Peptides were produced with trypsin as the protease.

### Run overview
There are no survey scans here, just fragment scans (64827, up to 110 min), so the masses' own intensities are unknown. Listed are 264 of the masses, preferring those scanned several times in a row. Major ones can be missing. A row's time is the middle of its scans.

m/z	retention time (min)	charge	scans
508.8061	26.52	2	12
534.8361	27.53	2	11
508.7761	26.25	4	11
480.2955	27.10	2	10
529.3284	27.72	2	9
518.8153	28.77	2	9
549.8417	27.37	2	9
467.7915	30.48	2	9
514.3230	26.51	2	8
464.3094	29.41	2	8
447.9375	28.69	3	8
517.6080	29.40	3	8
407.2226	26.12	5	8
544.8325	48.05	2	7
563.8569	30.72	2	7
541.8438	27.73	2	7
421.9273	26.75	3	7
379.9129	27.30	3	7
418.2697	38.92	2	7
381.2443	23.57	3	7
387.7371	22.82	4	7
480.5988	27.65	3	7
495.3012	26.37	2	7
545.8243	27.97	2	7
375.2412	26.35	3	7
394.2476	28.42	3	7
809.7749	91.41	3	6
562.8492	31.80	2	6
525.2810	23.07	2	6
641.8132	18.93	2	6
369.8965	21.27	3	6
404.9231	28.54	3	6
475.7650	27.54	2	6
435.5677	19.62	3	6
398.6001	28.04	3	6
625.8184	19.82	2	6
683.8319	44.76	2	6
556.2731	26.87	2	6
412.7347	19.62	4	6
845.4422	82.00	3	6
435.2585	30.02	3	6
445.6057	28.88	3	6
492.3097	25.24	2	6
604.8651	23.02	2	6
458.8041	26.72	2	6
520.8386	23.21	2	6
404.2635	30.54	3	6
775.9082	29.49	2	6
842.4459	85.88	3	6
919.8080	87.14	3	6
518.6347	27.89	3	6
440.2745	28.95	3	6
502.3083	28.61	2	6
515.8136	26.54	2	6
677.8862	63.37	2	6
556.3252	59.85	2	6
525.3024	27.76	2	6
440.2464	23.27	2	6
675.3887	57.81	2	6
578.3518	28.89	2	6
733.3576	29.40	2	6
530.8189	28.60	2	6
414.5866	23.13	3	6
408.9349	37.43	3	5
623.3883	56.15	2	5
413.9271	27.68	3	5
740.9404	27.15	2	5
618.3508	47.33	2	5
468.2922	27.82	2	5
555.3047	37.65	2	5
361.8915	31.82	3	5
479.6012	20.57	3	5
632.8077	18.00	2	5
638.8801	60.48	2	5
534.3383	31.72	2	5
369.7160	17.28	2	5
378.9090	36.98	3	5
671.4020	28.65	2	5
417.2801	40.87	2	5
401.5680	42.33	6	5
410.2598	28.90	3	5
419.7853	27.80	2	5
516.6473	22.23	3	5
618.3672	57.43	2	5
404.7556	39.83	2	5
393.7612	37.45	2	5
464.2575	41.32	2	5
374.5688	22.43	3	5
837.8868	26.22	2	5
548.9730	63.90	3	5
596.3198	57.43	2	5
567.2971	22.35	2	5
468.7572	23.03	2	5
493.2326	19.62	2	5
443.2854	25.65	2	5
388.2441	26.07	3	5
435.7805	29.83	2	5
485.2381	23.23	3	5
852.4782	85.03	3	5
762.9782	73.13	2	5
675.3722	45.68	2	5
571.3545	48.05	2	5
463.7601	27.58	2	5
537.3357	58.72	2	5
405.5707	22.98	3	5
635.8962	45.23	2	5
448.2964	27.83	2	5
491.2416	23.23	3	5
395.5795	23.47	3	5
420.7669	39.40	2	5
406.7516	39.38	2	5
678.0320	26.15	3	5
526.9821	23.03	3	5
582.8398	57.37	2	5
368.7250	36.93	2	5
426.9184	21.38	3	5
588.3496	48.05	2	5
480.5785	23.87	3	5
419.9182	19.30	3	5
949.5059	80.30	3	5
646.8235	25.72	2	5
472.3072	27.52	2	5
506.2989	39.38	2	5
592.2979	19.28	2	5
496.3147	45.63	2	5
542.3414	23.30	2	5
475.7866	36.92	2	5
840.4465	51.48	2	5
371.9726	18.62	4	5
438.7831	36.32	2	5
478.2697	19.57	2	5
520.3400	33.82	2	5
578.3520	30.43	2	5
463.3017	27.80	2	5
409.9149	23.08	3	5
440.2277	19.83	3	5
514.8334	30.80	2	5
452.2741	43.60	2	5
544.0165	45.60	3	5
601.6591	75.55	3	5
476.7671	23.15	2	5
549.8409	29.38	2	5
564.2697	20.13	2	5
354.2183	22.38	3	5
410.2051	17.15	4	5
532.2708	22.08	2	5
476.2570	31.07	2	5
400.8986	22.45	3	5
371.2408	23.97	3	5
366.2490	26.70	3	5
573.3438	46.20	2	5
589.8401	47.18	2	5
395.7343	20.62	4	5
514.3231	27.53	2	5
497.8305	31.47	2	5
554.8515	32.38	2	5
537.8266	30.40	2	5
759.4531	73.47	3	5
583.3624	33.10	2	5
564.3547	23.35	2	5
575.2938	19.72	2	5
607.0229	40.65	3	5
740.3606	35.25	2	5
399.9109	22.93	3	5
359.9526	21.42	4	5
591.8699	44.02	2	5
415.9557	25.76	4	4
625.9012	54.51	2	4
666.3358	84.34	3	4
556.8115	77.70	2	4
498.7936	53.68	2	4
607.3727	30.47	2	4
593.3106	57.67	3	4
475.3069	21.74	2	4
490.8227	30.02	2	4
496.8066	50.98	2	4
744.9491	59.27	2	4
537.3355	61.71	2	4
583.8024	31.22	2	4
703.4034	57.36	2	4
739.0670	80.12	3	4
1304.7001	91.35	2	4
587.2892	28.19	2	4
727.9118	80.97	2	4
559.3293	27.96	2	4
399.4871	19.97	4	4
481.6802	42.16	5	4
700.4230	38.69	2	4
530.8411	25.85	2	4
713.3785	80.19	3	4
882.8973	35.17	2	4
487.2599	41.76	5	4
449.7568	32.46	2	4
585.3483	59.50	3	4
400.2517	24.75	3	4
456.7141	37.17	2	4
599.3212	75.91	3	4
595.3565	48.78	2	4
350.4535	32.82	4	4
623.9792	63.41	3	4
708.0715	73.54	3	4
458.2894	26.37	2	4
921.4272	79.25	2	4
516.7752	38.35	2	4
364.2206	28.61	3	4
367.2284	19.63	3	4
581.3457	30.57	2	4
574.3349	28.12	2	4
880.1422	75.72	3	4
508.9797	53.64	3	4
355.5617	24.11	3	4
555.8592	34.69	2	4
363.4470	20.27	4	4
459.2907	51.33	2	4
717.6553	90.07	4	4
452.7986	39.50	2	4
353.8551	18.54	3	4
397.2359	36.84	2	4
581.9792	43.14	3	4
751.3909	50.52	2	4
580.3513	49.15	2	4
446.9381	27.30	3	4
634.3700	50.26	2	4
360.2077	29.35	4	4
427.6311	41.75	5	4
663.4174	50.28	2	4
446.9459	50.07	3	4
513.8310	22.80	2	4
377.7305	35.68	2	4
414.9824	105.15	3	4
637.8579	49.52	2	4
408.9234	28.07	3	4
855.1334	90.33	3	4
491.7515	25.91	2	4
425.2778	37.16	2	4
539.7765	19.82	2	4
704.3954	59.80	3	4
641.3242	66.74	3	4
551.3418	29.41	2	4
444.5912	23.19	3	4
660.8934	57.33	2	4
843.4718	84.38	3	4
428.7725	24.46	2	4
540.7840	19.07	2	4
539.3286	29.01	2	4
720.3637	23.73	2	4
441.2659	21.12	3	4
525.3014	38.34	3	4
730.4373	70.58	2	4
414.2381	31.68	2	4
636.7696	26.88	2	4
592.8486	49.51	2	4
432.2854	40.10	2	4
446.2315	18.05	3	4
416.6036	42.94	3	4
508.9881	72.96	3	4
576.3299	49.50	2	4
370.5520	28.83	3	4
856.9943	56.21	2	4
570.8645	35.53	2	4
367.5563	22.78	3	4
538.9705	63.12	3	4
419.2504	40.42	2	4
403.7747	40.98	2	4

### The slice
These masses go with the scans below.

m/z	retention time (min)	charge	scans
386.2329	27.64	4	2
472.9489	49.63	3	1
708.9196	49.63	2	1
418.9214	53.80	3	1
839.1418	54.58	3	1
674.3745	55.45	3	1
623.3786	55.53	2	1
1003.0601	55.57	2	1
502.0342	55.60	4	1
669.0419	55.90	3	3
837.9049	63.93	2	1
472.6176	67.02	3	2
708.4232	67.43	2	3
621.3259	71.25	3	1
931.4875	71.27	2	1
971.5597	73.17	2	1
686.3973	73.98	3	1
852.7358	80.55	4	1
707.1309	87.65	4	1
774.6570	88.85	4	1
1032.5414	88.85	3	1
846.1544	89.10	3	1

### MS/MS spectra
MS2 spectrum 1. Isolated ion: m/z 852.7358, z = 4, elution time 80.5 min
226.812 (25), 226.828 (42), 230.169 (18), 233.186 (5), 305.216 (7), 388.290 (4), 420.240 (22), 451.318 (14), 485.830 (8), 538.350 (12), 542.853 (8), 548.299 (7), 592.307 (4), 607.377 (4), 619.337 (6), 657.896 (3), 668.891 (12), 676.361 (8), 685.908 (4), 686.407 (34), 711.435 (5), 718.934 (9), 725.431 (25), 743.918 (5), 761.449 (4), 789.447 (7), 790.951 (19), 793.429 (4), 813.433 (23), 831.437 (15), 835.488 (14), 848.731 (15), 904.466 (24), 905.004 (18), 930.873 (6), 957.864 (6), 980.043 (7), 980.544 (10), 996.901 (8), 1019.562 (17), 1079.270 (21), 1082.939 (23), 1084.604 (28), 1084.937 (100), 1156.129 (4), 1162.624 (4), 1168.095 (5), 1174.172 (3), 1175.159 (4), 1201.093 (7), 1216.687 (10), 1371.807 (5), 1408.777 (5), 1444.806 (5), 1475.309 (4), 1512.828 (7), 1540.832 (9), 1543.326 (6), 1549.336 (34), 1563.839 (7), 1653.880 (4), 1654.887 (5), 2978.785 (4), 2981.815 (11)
Possible sequences: {"(tmtpro)-DQAGIDK(tmtpro)IMIDLDGTENK(tmtpro)SK(tmtpro)": "99%"}
Ions assigned: 305.216 = cleaved tag, 420.240 = b1, 451.318 = y1, 485.830 = y3^2, 538.350 = y2, 542.853 = y4^2, 548.299 = b2, 607.377 = y5^2, 619.337 = b3, 657.896 = y6^2, 668.891 = b7^2, 676.361 = b4, 686.407 = y7^2, 725.431 = b8^2, 743.918 = y8^2, 761.449 = a5, 789.447 = b5, 790.951 = b9^2, 835.488 = y14^3, 904.466 = b6, 905.004 = b11^2, 980.043 = y12^2, 980.544 = y12^2 iso1, 996.901 = y19^3, 1162.624 = b16^2, 1371.807 = y7

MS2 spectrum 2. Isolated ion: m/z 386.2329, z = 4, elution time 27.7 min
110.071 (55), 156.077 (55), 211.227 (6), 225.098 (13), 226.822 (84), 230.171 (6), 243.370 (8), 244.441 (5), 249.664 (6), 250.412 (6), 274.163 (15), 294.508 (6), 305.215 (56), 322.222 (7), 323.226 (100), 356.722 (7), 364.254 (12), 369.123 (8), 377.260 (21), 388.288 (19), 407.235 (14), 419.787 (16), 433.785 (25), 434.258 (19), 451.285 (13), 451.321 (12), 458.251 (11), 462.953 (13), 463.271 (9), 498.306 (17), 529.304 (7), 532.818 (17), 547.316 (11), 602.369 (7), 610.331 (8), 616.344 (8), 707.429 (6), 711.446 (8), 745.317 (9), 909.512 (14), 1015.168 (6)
Possible sequences: no reliable match

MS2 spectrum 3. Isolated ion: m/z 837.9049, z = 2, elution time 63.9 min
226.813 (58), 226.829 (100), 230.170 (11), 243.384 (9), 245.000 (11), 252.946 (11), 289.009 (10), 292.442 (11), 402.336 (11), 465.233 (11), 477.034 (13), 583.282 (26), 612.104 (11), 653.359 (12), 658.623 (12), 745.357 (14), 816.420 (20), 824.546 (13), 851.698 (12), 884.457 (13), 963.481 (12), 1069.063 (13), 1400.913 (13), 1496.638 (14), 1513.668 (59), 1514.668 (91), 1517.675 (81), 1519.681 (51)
Possible sequences: {"(tmtpro)-SNFYFESASYR": "80%", "other": "20%"}
Ions assigned: 583.282 = y5, 653.359 = b3, 816.420 = b4, 963.481 = b5

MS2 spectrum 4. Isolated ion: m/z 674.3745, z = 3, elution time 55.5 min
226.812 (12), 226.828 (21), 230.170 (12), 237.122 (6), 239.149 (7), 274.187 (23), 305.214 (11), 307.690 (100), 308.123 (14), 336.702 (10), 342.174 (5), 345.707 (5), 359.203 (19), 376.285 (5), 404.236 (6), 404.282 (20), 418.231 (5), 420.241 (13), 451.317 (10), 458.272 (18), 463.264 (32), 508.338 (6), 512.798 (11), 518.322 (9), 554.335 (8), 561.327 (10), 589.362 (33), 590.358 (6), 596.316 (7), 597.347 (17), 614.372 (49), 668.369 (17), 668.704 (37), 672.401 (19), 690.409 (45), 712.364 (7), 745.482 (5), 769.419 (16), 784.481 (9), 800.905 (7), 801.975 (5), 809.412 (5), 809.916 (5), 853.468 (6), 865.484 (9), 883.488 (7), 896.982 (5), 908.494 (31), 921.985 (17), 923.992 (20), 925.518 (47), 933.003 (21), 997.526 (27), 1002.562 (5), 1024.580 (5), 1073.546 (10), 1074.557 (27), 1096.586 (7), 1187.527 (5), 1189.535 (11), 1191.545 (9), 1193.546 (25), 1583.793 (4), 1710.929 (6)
Possible sequences: no peptide assigned

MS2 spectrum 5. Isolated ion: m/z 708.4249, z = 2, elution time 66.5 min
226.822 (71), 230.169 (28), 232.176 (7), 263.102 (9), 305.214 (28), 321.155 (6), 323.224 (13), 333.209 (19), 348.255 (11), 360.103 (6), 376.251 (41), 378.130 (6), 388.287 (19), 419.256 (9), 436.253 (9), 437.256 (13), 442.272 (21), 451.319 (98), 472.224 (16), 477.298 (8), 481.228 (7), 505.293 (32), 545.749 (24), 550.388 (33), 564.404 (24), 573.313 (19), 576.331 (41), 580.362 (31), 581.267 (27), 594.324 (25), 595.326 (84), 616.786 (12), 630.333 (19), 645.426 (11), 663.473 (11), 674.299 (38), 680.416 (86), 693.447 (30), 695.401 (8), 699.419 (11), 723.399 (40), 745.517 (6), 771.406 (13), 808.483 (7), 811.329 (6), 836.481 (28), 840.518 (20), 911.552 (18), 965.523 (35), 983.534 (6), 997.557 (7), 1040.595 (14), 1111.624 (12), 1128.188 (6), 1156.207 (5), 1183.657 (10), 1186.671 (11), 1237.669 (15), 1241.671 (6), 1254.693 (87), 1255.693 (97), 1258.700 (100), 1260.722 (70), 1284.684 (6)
Possible sequences: {"(tmtpro)-AEAFLEK(tmtpro)": "99%"}
Ions assigned: 305.214 = cleaved tag, 348.255 = a1, 376.251 = b1, 451.319 = y1, 477.298 = a2, 505.293 = b2, 576.331 = b3, 580.362 = y2, 693.447 = y3, 695.401 = a4, 699.419 = precursor-H2O^2, 723.399 = b4, 808.483 = a5, 836.481 = b5, 840.518 = y4, 911.552 = y5, 965.523 = b6, 1040.595 = y6

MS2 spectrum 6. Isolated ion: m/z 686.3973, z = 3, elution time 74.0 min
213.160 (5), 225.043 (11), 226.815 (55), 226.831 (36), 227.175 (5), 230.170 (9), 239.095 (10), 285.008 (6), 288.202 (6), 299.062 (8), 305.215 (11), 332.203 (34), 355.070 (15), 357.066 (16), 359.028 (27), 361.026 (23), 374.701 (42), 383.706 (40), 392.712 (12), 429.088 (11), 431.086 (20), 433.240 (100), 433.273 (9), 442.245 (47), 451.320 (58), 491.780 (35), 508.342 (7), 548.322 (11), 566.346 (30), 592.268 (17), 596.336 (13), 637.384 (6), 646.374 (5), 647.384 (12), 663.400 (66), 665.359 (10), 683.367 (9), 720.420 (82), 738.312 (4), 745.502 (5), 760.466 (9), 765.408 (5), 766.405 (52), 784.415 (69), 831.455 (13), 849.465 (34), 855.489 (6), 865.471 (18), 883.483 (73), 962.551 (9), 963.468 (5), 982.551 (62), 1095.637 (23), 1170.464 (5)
Possible sequences: {"(tmtpro)-AGYSTVVLIEGPDK(tmtpro)": "99%"}
Ions assigned: 213.160 = int. VL, 227.175 = int. LI, 305.215 = cleaved tag, 332.203 = y3^2, 433.273 = b2, 451.320 = y1, 566.346 = y2, 596.336 = b3, 637.384 = y9^2, 646.374 = y3-NH3, 663.400 = y3, 665.359 = b4-H2O, 683.367 = b4, 720.420 = y4, 766.405 = b5-H2O, 784.415 = b5, 831.455 = y5-H2O, 849.465 = y5, 855.489 = a6, 865.471 = b6-H2O, 883.483 = b6, 962.551 = y6, 982.551 = b7, 1095.637 = b8

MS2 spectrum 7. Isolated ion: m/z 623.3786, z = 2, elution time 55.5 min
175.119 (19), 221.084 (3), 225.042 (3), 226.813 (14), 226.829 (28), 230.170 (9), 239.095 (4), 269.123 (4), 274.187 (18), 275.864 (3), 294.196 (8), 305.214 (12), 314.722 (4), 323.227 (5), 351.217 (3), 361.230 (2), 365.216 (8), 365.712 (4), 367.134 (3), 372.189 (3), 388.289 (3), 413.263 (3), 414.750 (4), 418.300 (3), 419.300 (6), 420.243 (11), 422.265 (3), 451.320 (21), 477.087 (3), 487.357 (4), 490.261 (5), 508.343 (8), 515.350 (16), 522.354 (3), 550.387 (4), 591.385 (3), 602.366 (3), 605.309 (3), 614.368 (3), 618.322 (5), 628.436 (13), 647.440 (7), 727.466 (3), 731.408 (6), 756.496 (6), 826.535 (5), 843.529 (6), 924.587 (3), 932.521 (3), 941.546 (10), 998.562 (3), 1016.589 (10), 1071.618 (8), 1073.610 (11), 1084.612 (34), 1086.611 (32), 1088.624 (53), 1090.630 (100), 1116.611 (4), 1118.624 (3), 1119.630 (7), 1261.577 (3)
Possible sequences: {"(tmtpro)-PIIQSVER": "99%"}
Ions assigned: 175.119 = y1, 305.214 = cleaved tag, 487.357 = a2, 490.261 = y4, 515.350 = b2, 614.368 = precursor-H2O^2, 618.322 = y5, 628.436 = b3, 731.408 = y6, 756.496 = b4, 843.529 = b5, 924.587 = b6-H2O

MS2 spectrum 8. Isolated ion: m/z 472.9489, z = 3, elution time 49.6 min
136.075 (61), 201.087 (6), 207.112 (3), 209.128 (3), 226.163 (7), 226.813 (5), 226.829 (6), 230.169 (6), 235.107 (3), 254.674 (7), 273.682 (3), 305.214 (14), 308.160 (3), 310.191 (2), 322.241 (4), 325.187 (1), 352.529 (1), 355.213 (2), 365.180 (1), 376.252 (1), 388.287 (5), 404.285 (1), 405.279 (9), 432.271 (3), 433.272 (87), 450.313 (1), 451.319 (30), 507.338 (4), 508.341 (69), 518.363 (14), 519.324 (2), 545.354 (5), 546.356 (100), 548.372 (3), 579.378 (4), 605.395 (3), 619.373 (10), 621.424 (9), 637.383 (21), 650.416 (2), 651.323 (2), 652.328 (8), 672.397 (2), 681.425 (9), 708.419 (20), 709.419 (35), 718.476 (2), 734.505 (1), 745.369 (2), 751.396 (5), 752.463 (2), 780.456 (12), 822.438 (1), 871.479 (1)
Possible sequences: {"(tmtpro)-QLYAEGK(tmtpro)": "99%"}
Ions assigned: 136.075 = Y immonium, 201.087 = int. AE, 207.112 = int. YA-CO, 226.163 = y1^2, 235.107 = int. YA, 254.674 = y2^2, 305.214 = cleaved tag, 310.191 = y3-H2O^2, 405.279 = a1, 433.272 = b1, 451.319 = y1, 508.341 = y2, 518.363 = a2, 546.356 = b2, 619.373 = y3-H2O, 637.383 = y3, 681.425 = a3, 708.419 = y4, 709.419 = b3, 752.463 = a4, 780.456 = b4, 871.479 = y5

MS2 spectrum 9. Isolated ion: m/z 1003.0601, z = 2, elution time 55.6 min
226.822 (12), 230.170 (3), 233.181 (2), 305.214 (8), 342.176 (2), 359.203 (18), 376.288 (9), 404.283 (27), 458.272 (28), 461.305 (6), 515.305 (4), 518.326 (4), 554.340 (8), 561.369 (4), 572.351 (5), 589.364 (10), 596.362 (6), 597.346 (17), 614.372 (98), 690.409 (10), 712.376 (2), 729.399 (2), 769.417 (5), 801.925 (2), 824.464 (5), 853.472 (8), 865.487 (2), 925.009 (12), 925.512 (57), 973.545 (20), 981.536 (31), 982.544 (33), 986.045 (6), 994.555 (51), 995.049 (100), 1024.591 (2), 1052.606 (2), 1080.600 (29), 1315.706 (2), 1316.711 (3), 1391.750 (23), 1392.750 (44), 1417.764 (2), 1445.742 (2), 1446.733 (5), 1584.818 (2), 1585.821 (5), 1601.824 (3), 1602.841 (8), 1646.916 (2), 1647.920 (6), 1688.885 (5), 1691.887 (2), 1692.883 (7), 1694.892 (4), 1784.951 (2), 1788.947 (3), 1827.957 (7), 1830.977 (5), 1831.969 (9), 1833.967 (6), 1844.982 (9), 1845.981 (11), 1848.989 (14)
Possible sequences: {"(tmtpro)-VGGATYQVPVDVRPSR": "99%"}
Ions assigned: 305.214 = cleaved tag, 342.176 = y3-NH3, 359.203 = y3, 376.288 = a1, 404.283 = b1, 461.305 = b2, 515.305 = y4, 518.326 = b3, 561.369 = a4, 589.364 = b4, 596.362 = y5-H2O, 597.346 = y5-NH3, 614.372 = y5, 690.409 = b5, 712.376 = y6-NH3, 729.399 = y6, 853.472 = b6, 925.512 = y8, 981.536 = b7, 982.544 = b7 iso1, 994.555 = precursor-NH3^2, 995.049 = precursor-NH3^2 iso1, 1024.591 = y9, 1052.606 = a8, 1080.600 = b8, 1315.706 = y11, 1316.711 = y11 iso1, 1391.750 = b11, 1584.818 = y15-NH3, 1601.824 = y15, 1646.916 = b13

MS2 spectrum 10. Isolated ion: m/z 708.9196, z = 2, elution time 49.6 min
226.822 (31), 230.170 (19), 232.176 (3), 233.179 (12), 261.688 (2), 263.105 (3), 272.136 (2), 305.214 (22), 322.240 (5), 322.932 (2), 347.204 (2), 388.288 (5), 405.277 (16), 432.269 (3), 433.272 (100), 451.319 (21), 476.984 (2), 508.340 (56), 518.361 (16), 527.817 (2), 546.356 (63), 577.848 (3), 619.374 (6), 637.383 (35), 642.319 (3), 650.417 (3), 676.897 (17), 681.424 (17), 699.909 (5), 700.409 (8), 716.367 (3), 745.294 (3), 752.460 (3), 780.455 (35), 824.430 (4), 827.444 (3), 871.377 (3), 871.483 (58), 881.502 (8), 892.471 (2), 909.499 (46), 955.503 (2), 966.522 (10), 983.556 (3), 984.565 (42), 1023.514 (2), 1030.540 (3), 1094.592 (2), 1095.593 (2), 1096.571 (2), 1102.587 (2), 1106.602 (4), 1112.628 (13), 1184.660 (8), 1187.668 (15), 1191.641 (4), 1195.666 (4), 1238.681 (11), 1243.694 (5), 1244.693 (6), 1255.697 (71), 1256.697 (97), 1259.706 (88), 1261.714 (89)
The same neutral mass as scan 8, in a different charge state and at about the same time. The peaks in common include that scan's b1, b2, b4, y1, y2, y3 and y5.
Possible sequences: {"(tmtpro)-QLYAEGK(tmtpro)": "95%"}
Ions assigned: 305.214 = cleaved tag, 405.277 = a1, 433.272 = b1, 451.319 = y1, 508.340 = y2, 518.361 = a2, 546.356 = b2, 619.374 = y3-H2O, 637.383 = y3, 681.424 = a3, 699.909 = precursor-H2O^2, 700.409 = precursor-NH3^2, 752.460 = a4, 780.455 = b4, 871.483 = y5, 881.502 = a5, 892.471 = b5-NH3, 909.499 = b5, 966.522 = b6, 984.565 = y6

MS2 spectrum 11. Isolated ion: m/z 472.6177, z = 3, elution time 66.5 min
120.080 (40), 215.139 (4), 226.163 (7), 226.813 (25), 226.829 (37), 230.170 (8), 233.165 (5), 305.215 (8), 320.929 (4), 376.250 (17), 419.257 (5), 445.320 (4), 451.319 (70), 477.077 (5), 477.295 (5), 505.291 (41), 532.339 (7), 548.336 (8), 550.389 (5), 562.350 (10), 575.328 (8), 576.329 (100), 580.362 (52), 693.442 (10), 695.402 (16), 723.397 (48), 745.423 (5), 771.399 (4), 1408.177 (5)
The same neutral mass as scan 5, in a different charge state and at about the same time. Recurring here: that scan's b1, b2, b3, b4, y1, y2 and y3.
Possible sequences: {"(tmtpro)-AEAFLEK(tmtpro)": "95%"}
Ions assigned: 120.080 = F immonium, 226.163 = y1^2, 305.215 = cleaved tag, 376.250 = b1, 451.319 = y1, 477.295 = a2, 505.291 = b2, 548.336 = a3, 562.350 = y2-H2O, 576.329 = b3, 580.362 = y2, 693.442 = y3, 695.402 = a4, 723.397 = b4

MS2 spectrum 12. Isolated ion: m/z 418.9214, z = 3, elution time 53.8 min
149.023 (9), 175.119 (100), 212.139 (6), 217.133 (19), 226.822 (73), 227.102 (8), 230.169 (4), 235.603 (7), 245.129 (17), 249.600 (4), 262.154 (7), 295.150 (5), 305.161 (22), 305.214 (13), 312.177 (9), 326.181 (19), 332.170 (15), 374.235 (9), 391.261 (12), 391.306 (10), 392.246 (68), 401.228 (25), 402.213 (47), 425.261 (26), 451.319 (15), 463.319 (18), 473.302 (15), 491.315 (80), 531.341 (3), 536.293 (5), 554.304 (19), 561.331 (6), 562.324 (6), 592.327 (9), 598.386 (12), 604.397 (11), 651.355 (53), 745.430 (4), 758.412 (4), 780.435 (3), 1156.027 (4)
Possible sequences: {"(tmtpro)-SVLPELHR": "99%"}
Ions assigned: 175.119 = y1, 227.102 = int. PE, 295.150 = y2-NH3, 305.214 = cleaved tag, 312.177 = y2, 326.181 = y5^2, 392.246 = b1, 425.261 = y3, 463.319 = a2, 473.302 = b2-H2O, 491.315 = b2, 536.293 = y4-H2O, 554.304 = y4, 604.397 = b3, 651.355 = y5

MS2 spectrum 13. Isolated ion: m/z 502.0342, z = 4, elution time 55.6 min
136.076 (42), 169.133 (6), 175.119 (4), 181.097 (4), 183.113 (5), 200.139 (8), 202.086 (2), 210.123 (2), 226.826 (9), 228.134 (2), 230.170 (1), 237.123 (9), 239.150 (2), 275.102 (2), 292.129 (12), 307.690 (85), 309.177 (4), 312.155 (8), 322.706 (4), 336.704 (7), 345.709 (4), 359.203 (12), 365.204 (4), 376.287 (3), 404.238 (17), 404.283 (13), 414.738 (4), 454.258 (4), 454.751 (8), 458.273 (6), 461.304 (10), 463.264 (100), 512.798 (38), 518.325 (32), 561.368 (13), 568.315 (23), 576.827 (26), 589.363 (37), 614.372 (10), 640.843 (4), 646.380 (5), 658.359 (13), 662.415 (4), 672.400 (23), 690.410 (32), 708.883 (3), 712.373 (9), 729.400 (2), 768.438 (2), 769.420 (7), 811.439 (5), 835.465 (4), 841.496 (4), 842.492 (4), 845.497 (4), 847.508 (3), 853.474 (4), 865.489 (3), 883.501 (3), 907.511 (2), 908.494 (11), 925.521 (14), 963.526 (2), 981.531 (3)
Same neutral mass as scan 9, at another charge and at about the same time. The peaks in common include scan 9's b4, b5, b6, b7, y3, y5, y6 and y8.
Possible sequences: {"(tmtpro)-VGGATYQVPVDVRPSR": "99%"}
Ions assigned: 136.076 = Y immonium, 175.119 = y1, 200.139 = int. QV-CO, 228.134 = int. QV, 292.129 = int. YQ, 307.690 = y5^2, 309.177 = y8^3, 312.155 = int. PVD, 359.203 = y3, 365.204 = y6^2, 376.287 = a1, 404.283 = b1, 414.738 = y7^2, 454.258 = y8-H2O^2, 454.751 = y8-NH3^2, 461.304 = b2, 463.264 = y8^2, 512.798 = y9^2, 518.325 = b3, 561.368 = a4, 568.315 = y10-NH3^2, 576.827 = y10^2, 589.363 = b4, 614.372 = y5, 658.359 = y11^2, 662.415 = a5, 672.400 = b5-H2O, 690.410 = b5, 708.883 = y12^2, 712.373 = y6-NH3, 729.400 = y6, 811.439 = y7-NH3, 835.465 = b6-H2O, 853.474 = b6, 907.511 = y8-H2O, 908.494 = y8-NH3, 925.521 = y8, 963.526 = b7-H2O, 981.531 = b7

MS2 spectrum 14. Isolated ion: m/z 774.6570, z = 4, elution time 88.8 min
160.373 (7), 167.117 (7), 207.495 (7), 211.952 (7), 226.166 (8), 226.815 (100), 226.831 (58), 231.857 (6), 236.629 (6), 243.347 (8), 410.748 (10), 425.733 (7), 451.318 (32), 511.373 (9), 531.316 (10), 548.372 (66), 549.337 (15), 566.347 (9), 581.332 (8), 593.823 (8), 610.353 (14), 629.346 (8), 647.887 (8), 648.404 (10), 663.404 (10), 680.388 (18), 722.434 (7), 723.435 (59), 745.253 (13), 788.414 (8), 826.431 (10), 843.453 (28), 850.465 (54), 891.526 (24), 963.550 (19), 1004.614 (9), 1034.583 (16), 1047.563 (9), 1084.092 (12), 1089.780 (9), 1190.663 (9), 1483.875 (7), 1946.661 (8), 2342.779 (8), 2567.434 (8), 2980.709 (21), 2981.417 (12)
Possible sequences: {"(tmtpro)-MIVSDIAGTTIDSVDSPFVYNDK(tmtpro)": "90%"}
Ions assigned: 226.166 = y1^2, 451.318 = y1, 549.337 = b2, 566.347 = y2, 593.823 = y7^2, 648.404 = b3, 680.388 = y3, 826.431 = y4-NH3, 843.453 = y4, 850.465 = b5, 963.550 = b6, 1034.583 = b7

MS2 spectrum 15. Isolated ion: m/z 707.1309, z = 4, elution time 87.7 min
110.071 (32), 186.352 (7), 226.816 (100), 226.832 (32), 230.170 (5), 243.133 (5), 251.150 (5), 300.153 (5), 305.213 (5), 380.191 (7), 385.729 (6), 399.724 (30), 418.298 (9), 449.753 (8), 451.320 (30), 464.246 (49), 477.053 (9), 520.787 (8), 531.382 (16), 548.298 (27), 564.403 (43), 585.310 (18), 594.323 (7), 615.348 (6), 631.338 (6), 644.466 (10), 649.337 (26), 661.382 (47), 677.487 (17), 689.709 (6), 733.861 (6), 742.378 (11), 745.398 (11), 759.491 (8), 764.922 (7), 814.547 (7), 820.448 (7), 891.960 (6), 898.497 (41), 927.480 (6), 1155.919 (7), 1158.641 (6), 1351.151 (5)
Possible sequences: {"(tmtpro)-GADLHELEQWLADNDHIIK(tmtpro)": "99%"}
Ions assigned: 110.071 = H immonium, 243.133 = int. EL, 251.150 = int. LH, 300.153 = int. ADL, 305.213 = cleaved tag, 380.191 = int. LHE, 399.724 = b5^2, 451.320 = y1, 464.246 = b6^2, 520.787 = b7^2, 548.298 = b3, 564.403 = y2, 585.310 = b8^2, 615.348 = y8^2, 649.337 = b9^2, 661.382 = b4, 677.487 = y3, 733.861 = b10-NH3^2, 742.378 = b10^2, 764.922 = y10^2, 814.547 = y4, 820.448 = y11-NH3^2, 891.960 = b13^2, 927.480 = b6, 1158.641 = y7

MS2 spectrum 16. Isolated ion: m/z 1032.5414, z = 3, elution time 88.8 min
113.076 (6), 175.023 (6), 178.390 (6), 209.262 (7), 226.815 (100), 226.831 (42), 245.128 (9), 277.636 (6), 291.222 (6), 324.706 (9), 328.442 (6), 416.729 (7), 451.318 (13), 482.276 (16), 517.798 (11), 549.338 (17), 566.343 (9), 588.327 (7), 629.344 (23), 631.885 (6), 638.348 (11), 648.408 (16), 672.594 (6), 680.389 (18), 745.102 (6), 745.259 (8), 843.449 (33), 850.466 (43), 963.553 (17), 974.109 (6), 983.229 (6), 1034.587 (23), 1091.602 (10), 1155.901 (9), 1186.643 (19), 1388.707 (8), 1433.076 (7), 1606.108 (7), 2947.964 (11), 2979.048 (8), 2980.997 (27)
Same neutral mass as scan 14, in a different charge state and at about the same time. Shared peaks include that scan's b3, b5, b6, b7, y1, y2, y3 and y4.
Possible sequences: {"(tmtpro)-MIVSDIAGTTIDSVDSPFVYNDK(tmtpro)": "99%"}
Ions assigned: 451.318 = y1, 549.338 = b2, 566.343 = y2, 648.408 = b3, 680.389 = y3, 843.449 = y4, 850.466 = b5, 963.553 = b6, 1034.587 = b7, 1091.602 = b8, 1186.643 = y7, 1388.707 = y9

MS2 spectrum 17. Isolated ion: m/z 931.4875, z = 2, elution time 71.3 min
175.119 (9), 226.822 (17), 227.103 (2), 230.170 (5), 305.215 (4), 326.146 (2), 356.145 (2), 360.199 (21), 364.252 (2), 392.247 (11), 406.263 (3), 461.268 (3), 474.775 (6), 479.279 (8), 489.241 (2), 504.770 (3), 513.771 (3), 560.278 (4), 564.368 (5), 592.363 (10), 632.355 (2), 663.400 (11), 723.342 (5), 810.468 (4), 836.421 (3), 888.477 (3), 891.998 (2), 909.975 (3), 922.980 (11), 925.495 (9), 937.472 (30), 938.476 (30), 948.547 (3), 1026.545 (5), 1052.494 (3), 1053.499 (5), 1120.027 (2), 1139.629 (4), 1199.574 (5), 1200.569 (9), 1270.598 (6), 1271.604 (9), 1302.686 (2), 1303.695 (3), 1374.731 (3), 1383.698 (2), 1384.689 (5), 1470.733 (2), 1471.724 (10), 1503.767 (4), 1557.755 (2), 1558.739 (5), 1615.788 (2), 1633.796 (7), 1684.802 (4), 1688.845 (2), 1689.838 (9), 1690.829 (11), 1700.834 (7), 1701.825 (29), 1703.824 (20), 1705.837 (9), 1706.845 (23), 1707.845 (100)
Possible sequences: {"(tmtpro)-SSLAFDTLYAEGQR": "99%"}
Ions assigned: 175.119 = y1, 305.215 = cleaved tag, 360.199 = y3, 364.252 = a1, 392.247 = b1, 461.268 = b2-H2O, 479.279 = b2, 489.241 = y4, 560.278 = y5, 564.368 = a3, 592.363 = b3, 663.400 = b4, 723.342 = y6, 810.468 = b5, 836.421 = y7, 922.980 = precursor-NH3^2, 925.495 = b6, 937.472 = y8, 938.476 = y8 iso1, 1026.545 = b7, 1052.494 = y9, 1139.629 = b8, 1199.574 = y10, 1270.598 = y11, 1302.686 = b9, 1303.695 = b9 iso1, 1383.698 = y12, 1470.733 = y13

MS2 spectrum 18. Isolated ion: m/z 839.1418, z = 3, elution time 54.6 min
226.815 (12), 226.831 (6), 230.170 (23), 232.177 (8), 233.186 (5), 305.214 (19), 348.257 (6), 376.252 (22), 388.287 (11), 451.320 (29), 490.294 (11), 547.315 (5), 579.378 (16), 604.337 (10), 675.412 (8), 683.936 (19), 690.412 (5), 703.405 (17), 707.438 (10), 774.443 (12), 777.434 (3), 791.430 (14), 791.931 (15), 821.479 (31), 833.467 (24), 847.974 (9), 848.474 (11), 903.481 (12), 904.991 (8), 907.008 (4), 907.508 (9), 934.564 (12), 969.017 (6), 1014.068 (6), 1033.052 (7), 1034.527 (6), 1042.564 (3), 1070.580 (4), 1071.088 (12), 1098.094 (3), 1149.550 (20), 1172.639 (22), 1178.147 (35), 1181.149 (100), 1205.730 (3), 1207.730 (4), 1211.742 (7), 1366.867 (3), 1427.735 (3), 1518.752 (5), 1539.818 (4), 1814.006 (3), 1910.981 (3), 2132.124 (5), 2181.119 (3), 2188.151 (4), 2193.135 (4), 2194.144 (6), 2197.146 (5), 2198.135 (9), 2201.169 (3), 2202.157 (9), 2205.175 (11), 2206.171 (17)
Possible sequences: {"(tmtpro)-ANGGVAEMDK(tmtpro)INQQK(tmtpro)": "99%"}
Ions assigned: 305.214 = cleaved tag, 348.257 = a1, 376.252 = b1, 451.320 = y1, 490.294 = b2, 547.315 = b3, 579.378 = y2, 604.337 = b4, 675.412 = a5, 683.936 = y6^2, 690.412 = y3-NH3, 703.405 = b5, 707.438 = y3, 774.443 = b6, 791.430 = b10^2, 791.931 = b10^2 iso1, 821.479 = y4, 833.467 = precursor-NH3^3, 847.974 = b11^2, 848.474 = b11^2 iso1, 903.481 = b7, 904.991 = b12^2, 907.008 = y10^2, 934.564 = y5, 969.017 = b13^2, 1033.052 = b14^2, 1034.527 = b8, 1070.580 = y14^2, 1149.550 = b9, 1366.867 = y6

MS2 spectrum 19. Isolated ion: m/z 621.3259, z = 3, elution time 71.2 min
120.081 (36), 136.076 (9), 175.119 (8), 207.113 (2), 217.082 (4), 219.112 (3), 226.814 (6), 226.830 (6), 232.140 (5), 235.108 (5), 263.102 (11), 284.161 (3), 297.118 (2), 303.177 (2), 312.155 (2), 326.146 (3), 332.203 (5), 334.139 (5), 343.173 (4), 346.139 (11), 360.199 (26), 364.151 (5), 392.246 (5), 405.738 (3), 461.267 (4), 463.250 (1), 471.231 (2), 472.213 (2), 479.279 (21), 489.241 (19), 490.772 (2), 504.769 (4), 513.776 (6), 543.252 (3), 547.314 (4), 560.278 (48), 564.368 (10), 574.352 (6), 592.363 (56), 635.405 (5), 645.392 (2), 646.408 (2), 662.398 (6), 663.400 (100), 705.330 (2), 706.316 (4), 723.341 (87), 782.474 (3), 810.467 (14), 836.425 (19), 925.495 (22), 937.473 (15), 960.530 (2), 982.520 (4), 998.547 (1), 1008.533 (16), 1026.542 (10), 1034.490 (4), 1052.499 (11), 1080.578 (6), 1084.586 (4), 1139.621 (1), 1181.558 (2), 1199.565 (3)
Same neutral mass as scan 17, in a different charge state and at about the same time. Recurring here: scan 17's y3, y4, y5, y6, y7, y8, y9 and y10.
Possible sequences: {"(tmtpro)-SSLAFDTLYAEGQR": "99%"}
Ions assigned: 120.081 = F immonium, 136.076 = Y immonium, 175.119 = y1, 207.113 = int. YA-CO, 217.082 = int. DT, 219.112 = int. AF, 235.108 = int. YA, 263.102 = int. FD, 303.177 = y2, 334.139 = int. AFD, 343.173 = y3-NH3, 346.139 = int. FDT-H2O, 360.199 = y3, 364.151 = int. FDT, 392.246 = b1, 461.267 = b2-H2O, 471.231 = y4-H2O, 472.213 = y4-NH3, 479.279 = b2, 489.241 = y4, 543.252 = y5-NH3, 560.278 = y5, 564.368 = a3, 574.352 = b3-H2O, 592.363 = b3, 635.405 = a4, 645.392 = b4-H2O, 663.400 = b4, 705.330 = y6-H2O, 706.316 = y6-NH3, 723.341 = y6, 782.474 = a5, 810.467 = b5, 836.425 = y7, 925.495 = b6, 937.473 = y8, 998.547 = a7, 1008.533 = b7-H2O, 1026.542 = b7, 1034.490 = y9-H2O, 1052.499 = y9, 1139.621 = b8, 1181.558 = y10-H2O, 1199.565 = y10

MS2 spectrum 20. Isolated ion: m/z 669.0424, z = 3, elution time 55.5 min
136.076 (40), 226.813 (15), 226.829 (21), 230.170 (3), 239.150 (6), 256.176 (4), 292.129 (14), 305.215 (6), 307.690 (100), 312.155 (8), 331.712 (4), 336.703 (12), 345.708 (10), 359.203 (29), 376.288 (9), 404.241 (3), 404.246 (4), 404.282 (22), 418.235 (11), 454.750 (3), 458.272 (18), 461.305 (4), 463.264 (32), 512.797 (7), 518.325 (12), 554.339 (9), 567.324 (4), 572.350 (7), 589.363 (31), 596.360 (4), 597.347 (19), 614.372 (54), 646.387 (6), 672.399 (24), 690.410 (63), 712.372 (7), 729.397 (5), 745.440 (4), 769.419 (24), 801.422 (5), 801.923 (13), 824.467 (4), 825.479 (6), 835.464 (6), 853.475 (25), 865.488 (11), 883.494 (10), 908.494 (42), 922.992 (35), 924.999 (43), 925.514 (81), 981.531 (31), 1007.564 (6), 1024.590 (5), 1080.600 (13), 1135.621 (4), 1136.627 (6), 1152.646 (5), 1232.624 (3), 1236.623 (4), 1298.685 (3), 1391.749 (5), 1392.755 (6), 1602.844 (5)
Same neutral mass as scan 9, at another charge and at about the same time. Shared peaks include scan 9's b7, b8, b11, y3, y5, y6, y8 and y9.
Possible sequences: {"(tmtpro)-VGGATYQVPVDVRPSR": "99%"}
Ions assigned: 136.076 = Y immonium, 256.176 = int. VR, 292.129 = int. YQ, 305.215 = cleaved tag, 307.690 = y5^2, 312.155 = int. PVD, 359.203 = y3, 376.288 = a1, 404.282 = b1, 454.750 = y8-NH3^2, 461.305 = b2, 463.264 = y8^2, 512.797 = y9^2, 518.325 = b3, 567.324 = int. PVDVR, 589.363 = b4, 596.360 = y5-H2O, 597.347 = y5-NH3, 614.372 = y5, 672.399 = b5-H2O, 690.410 = b5, 712.372 = y6-NH3, 729.397 = y6, 801.422 = y15^2, 825.479 = a6, 835.464 = b6-H2O, 853.475 = b6, 908.494 = y8-NH3, 925.514 = y8, 981.531 = b7, 1007.564 = y9-NH3, 1024.590 = y9, 1080.600 = b8, 1135.621 = y10-NH3, 1152.646 = y10, 1298.685 = y11-NH3, 1391.749 = b11, 1392.755 = b11 iso1

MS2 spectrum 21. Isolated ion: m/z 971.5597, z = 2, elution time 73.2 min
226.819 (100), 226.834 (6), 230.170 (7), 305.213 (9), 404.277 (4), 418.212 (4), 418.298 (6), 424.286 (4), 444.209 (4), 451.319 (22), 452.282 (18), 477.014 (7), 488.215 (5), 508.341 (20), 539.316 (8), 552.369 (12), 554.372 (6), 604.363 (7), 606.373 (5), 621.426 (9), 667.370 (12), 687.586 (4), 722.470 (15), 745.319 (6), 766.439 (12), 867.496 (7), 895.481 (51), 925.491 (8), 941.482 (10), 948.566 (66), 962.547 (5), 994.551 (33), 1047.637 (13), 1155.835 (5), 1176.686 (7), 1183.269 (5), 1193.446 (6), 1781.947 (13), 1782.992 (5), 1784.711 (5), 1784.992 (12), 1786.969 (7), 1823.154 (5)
Possible sequences: {"(tmtpro)-FSQVEVPETLGK(tmtpro)": "99%"}
Ions assigned: 305.213 = cleaved tag, 424.286 = a1, 444.209 = int. SQVE, 451.319 = y1, 452.282 = b1, 508.341 = y2, 539.316 = b2, 621.426 = y3, 667.370 = b3, 722.470 = y4, 766.439 = b4, 895.481 = b5, 948.566 = y6, 962.547 = precursor-H2O^2, 994.551 = b6, 1047.637 = y7, 1176.686 = y8

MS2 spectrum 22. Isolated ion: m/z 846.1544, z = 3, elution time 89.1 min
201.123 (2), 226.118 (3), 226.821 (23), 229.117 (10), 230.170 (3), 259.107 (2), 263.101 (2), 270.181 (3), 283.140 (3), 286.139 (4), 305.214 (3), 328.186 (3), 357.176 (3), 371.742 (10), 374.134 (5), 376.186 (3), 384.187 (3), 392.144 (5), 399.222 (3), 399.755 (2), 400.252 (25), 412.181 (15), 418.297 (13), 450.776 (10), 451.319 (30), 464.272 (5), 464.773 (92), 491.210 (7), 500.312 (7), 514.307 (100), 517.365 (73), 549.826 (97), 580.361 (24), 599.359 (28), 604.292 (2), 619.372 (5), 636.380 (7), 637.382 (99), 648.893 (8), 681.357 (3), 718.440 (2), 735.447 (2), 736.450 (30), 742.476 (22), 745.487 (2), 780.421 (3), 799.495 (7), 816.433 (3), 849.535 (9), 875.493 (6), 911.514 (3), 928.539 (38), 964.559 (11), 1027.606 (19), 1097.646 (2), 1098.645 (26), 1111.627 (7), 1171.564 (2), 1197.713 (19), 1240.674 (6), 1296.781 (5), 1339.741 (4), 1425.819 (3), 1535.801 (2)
Possible sequences: {"(tmtpro)-IVPQGEVAVVEFDLVGEK(tmtpro)": "99%"}
Ions assigned: 201.123 = int. EV-CO, 226.118 = int. PQ, 229.117 = int. EV, 263.101 = int. FD, 270.181 = int. VAV, 283.140 = int. PQG, 286.139 = int. GEV, 305.214 = cleaved tag, 328.186 = int. VVE, 357.176 = int. GEVA, 374.134 = int. EFD-H2O, 376.186 = int. VEF, 392.144 = int. EFD, 399.222 = int. EVAV, 412.181 = int. PQGE, 418.297 = b1, 451.319 = y1, 491.210 = int. VEFD, 517.365 = b2, 580.361 = y2, 619.372 = y3-H2O, 637.382 = y3, 718.440 = y4-H2O, 736.450 = y4, 742.476 = b4, 799.495 = b5, 849.535 = y5, 911.514 = b6-NH3, 928.539 = b6, 964.559 = y6, 1027.606 = b7, 1098.645 = b8, 1111.627 = y7, 1197.713 = b9, 1240.674 = y8, 1296.781 = b10, 1339.741 = y9, 1425.819 = b11

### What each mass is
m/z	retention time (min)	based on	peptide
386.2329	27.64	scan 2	unknown
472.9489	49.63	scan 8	(tmtpro)-QLYAEGK(tmtpro)
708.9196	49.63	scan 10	(tmtpro)-QLYAEGK(tmtpro)
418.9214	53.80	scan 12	(tmtpro)-SVLPELHR
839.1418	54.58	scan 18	(tmtpro)-ANGGVAEMDK(tmtpro)INQQK(tmtpro)
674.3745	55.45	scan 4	unknown
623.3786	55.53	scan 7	(tmtpro)-PIIQSVER
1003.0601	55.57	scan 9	(tmtpro)-VGGATYQVPVDVRPSR
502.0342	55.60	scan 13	(tmtpro)-VGGATYQVPVDVRPSR
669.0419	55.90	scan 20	(tmtpro)-VGGATYQVPVDVRPSR
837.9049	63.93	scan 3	(tmtpro)-SNFYFESASYR (uncertain)
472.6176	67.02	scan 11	(tmtpro)-AEAFLEK(tmtpro)
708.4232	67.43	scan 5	(tmtpro)-AEAFLEK(tmtpro)
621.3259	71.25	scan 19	(tmtpro)-SSLAFDTLYAEGQR
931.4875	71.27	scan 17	(tmtpro)-SSLAFDTLYAEGQR
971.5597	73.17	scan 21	(tmtpro)-FSQVEVPETLGK(tmtpro)
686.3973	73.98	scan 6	(tmtpro)-AGYSTVVLIEGPDK(tmtpro)
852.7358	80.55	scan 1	(tmtpro)-DQAGIDK(tmtpro)IMIDLDGTENK(tmtpro)SK(tmtpro)
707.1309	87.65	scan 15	(tmtpro)-GADLHELEQWLADNDHIIK(tmtpro)
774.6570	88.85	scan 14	(tmtpro)-MIVSDIAGTTIDSVDSPFVYNDK(tmtpro)
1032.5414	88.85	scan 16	(tmtpro)-MIVSDIAGTTIDSVDSPFVYNDK(tmtpro)
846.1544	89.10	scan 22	(tmtpro)-IVPQGEVAVVEFDLVGEK(tmtpro)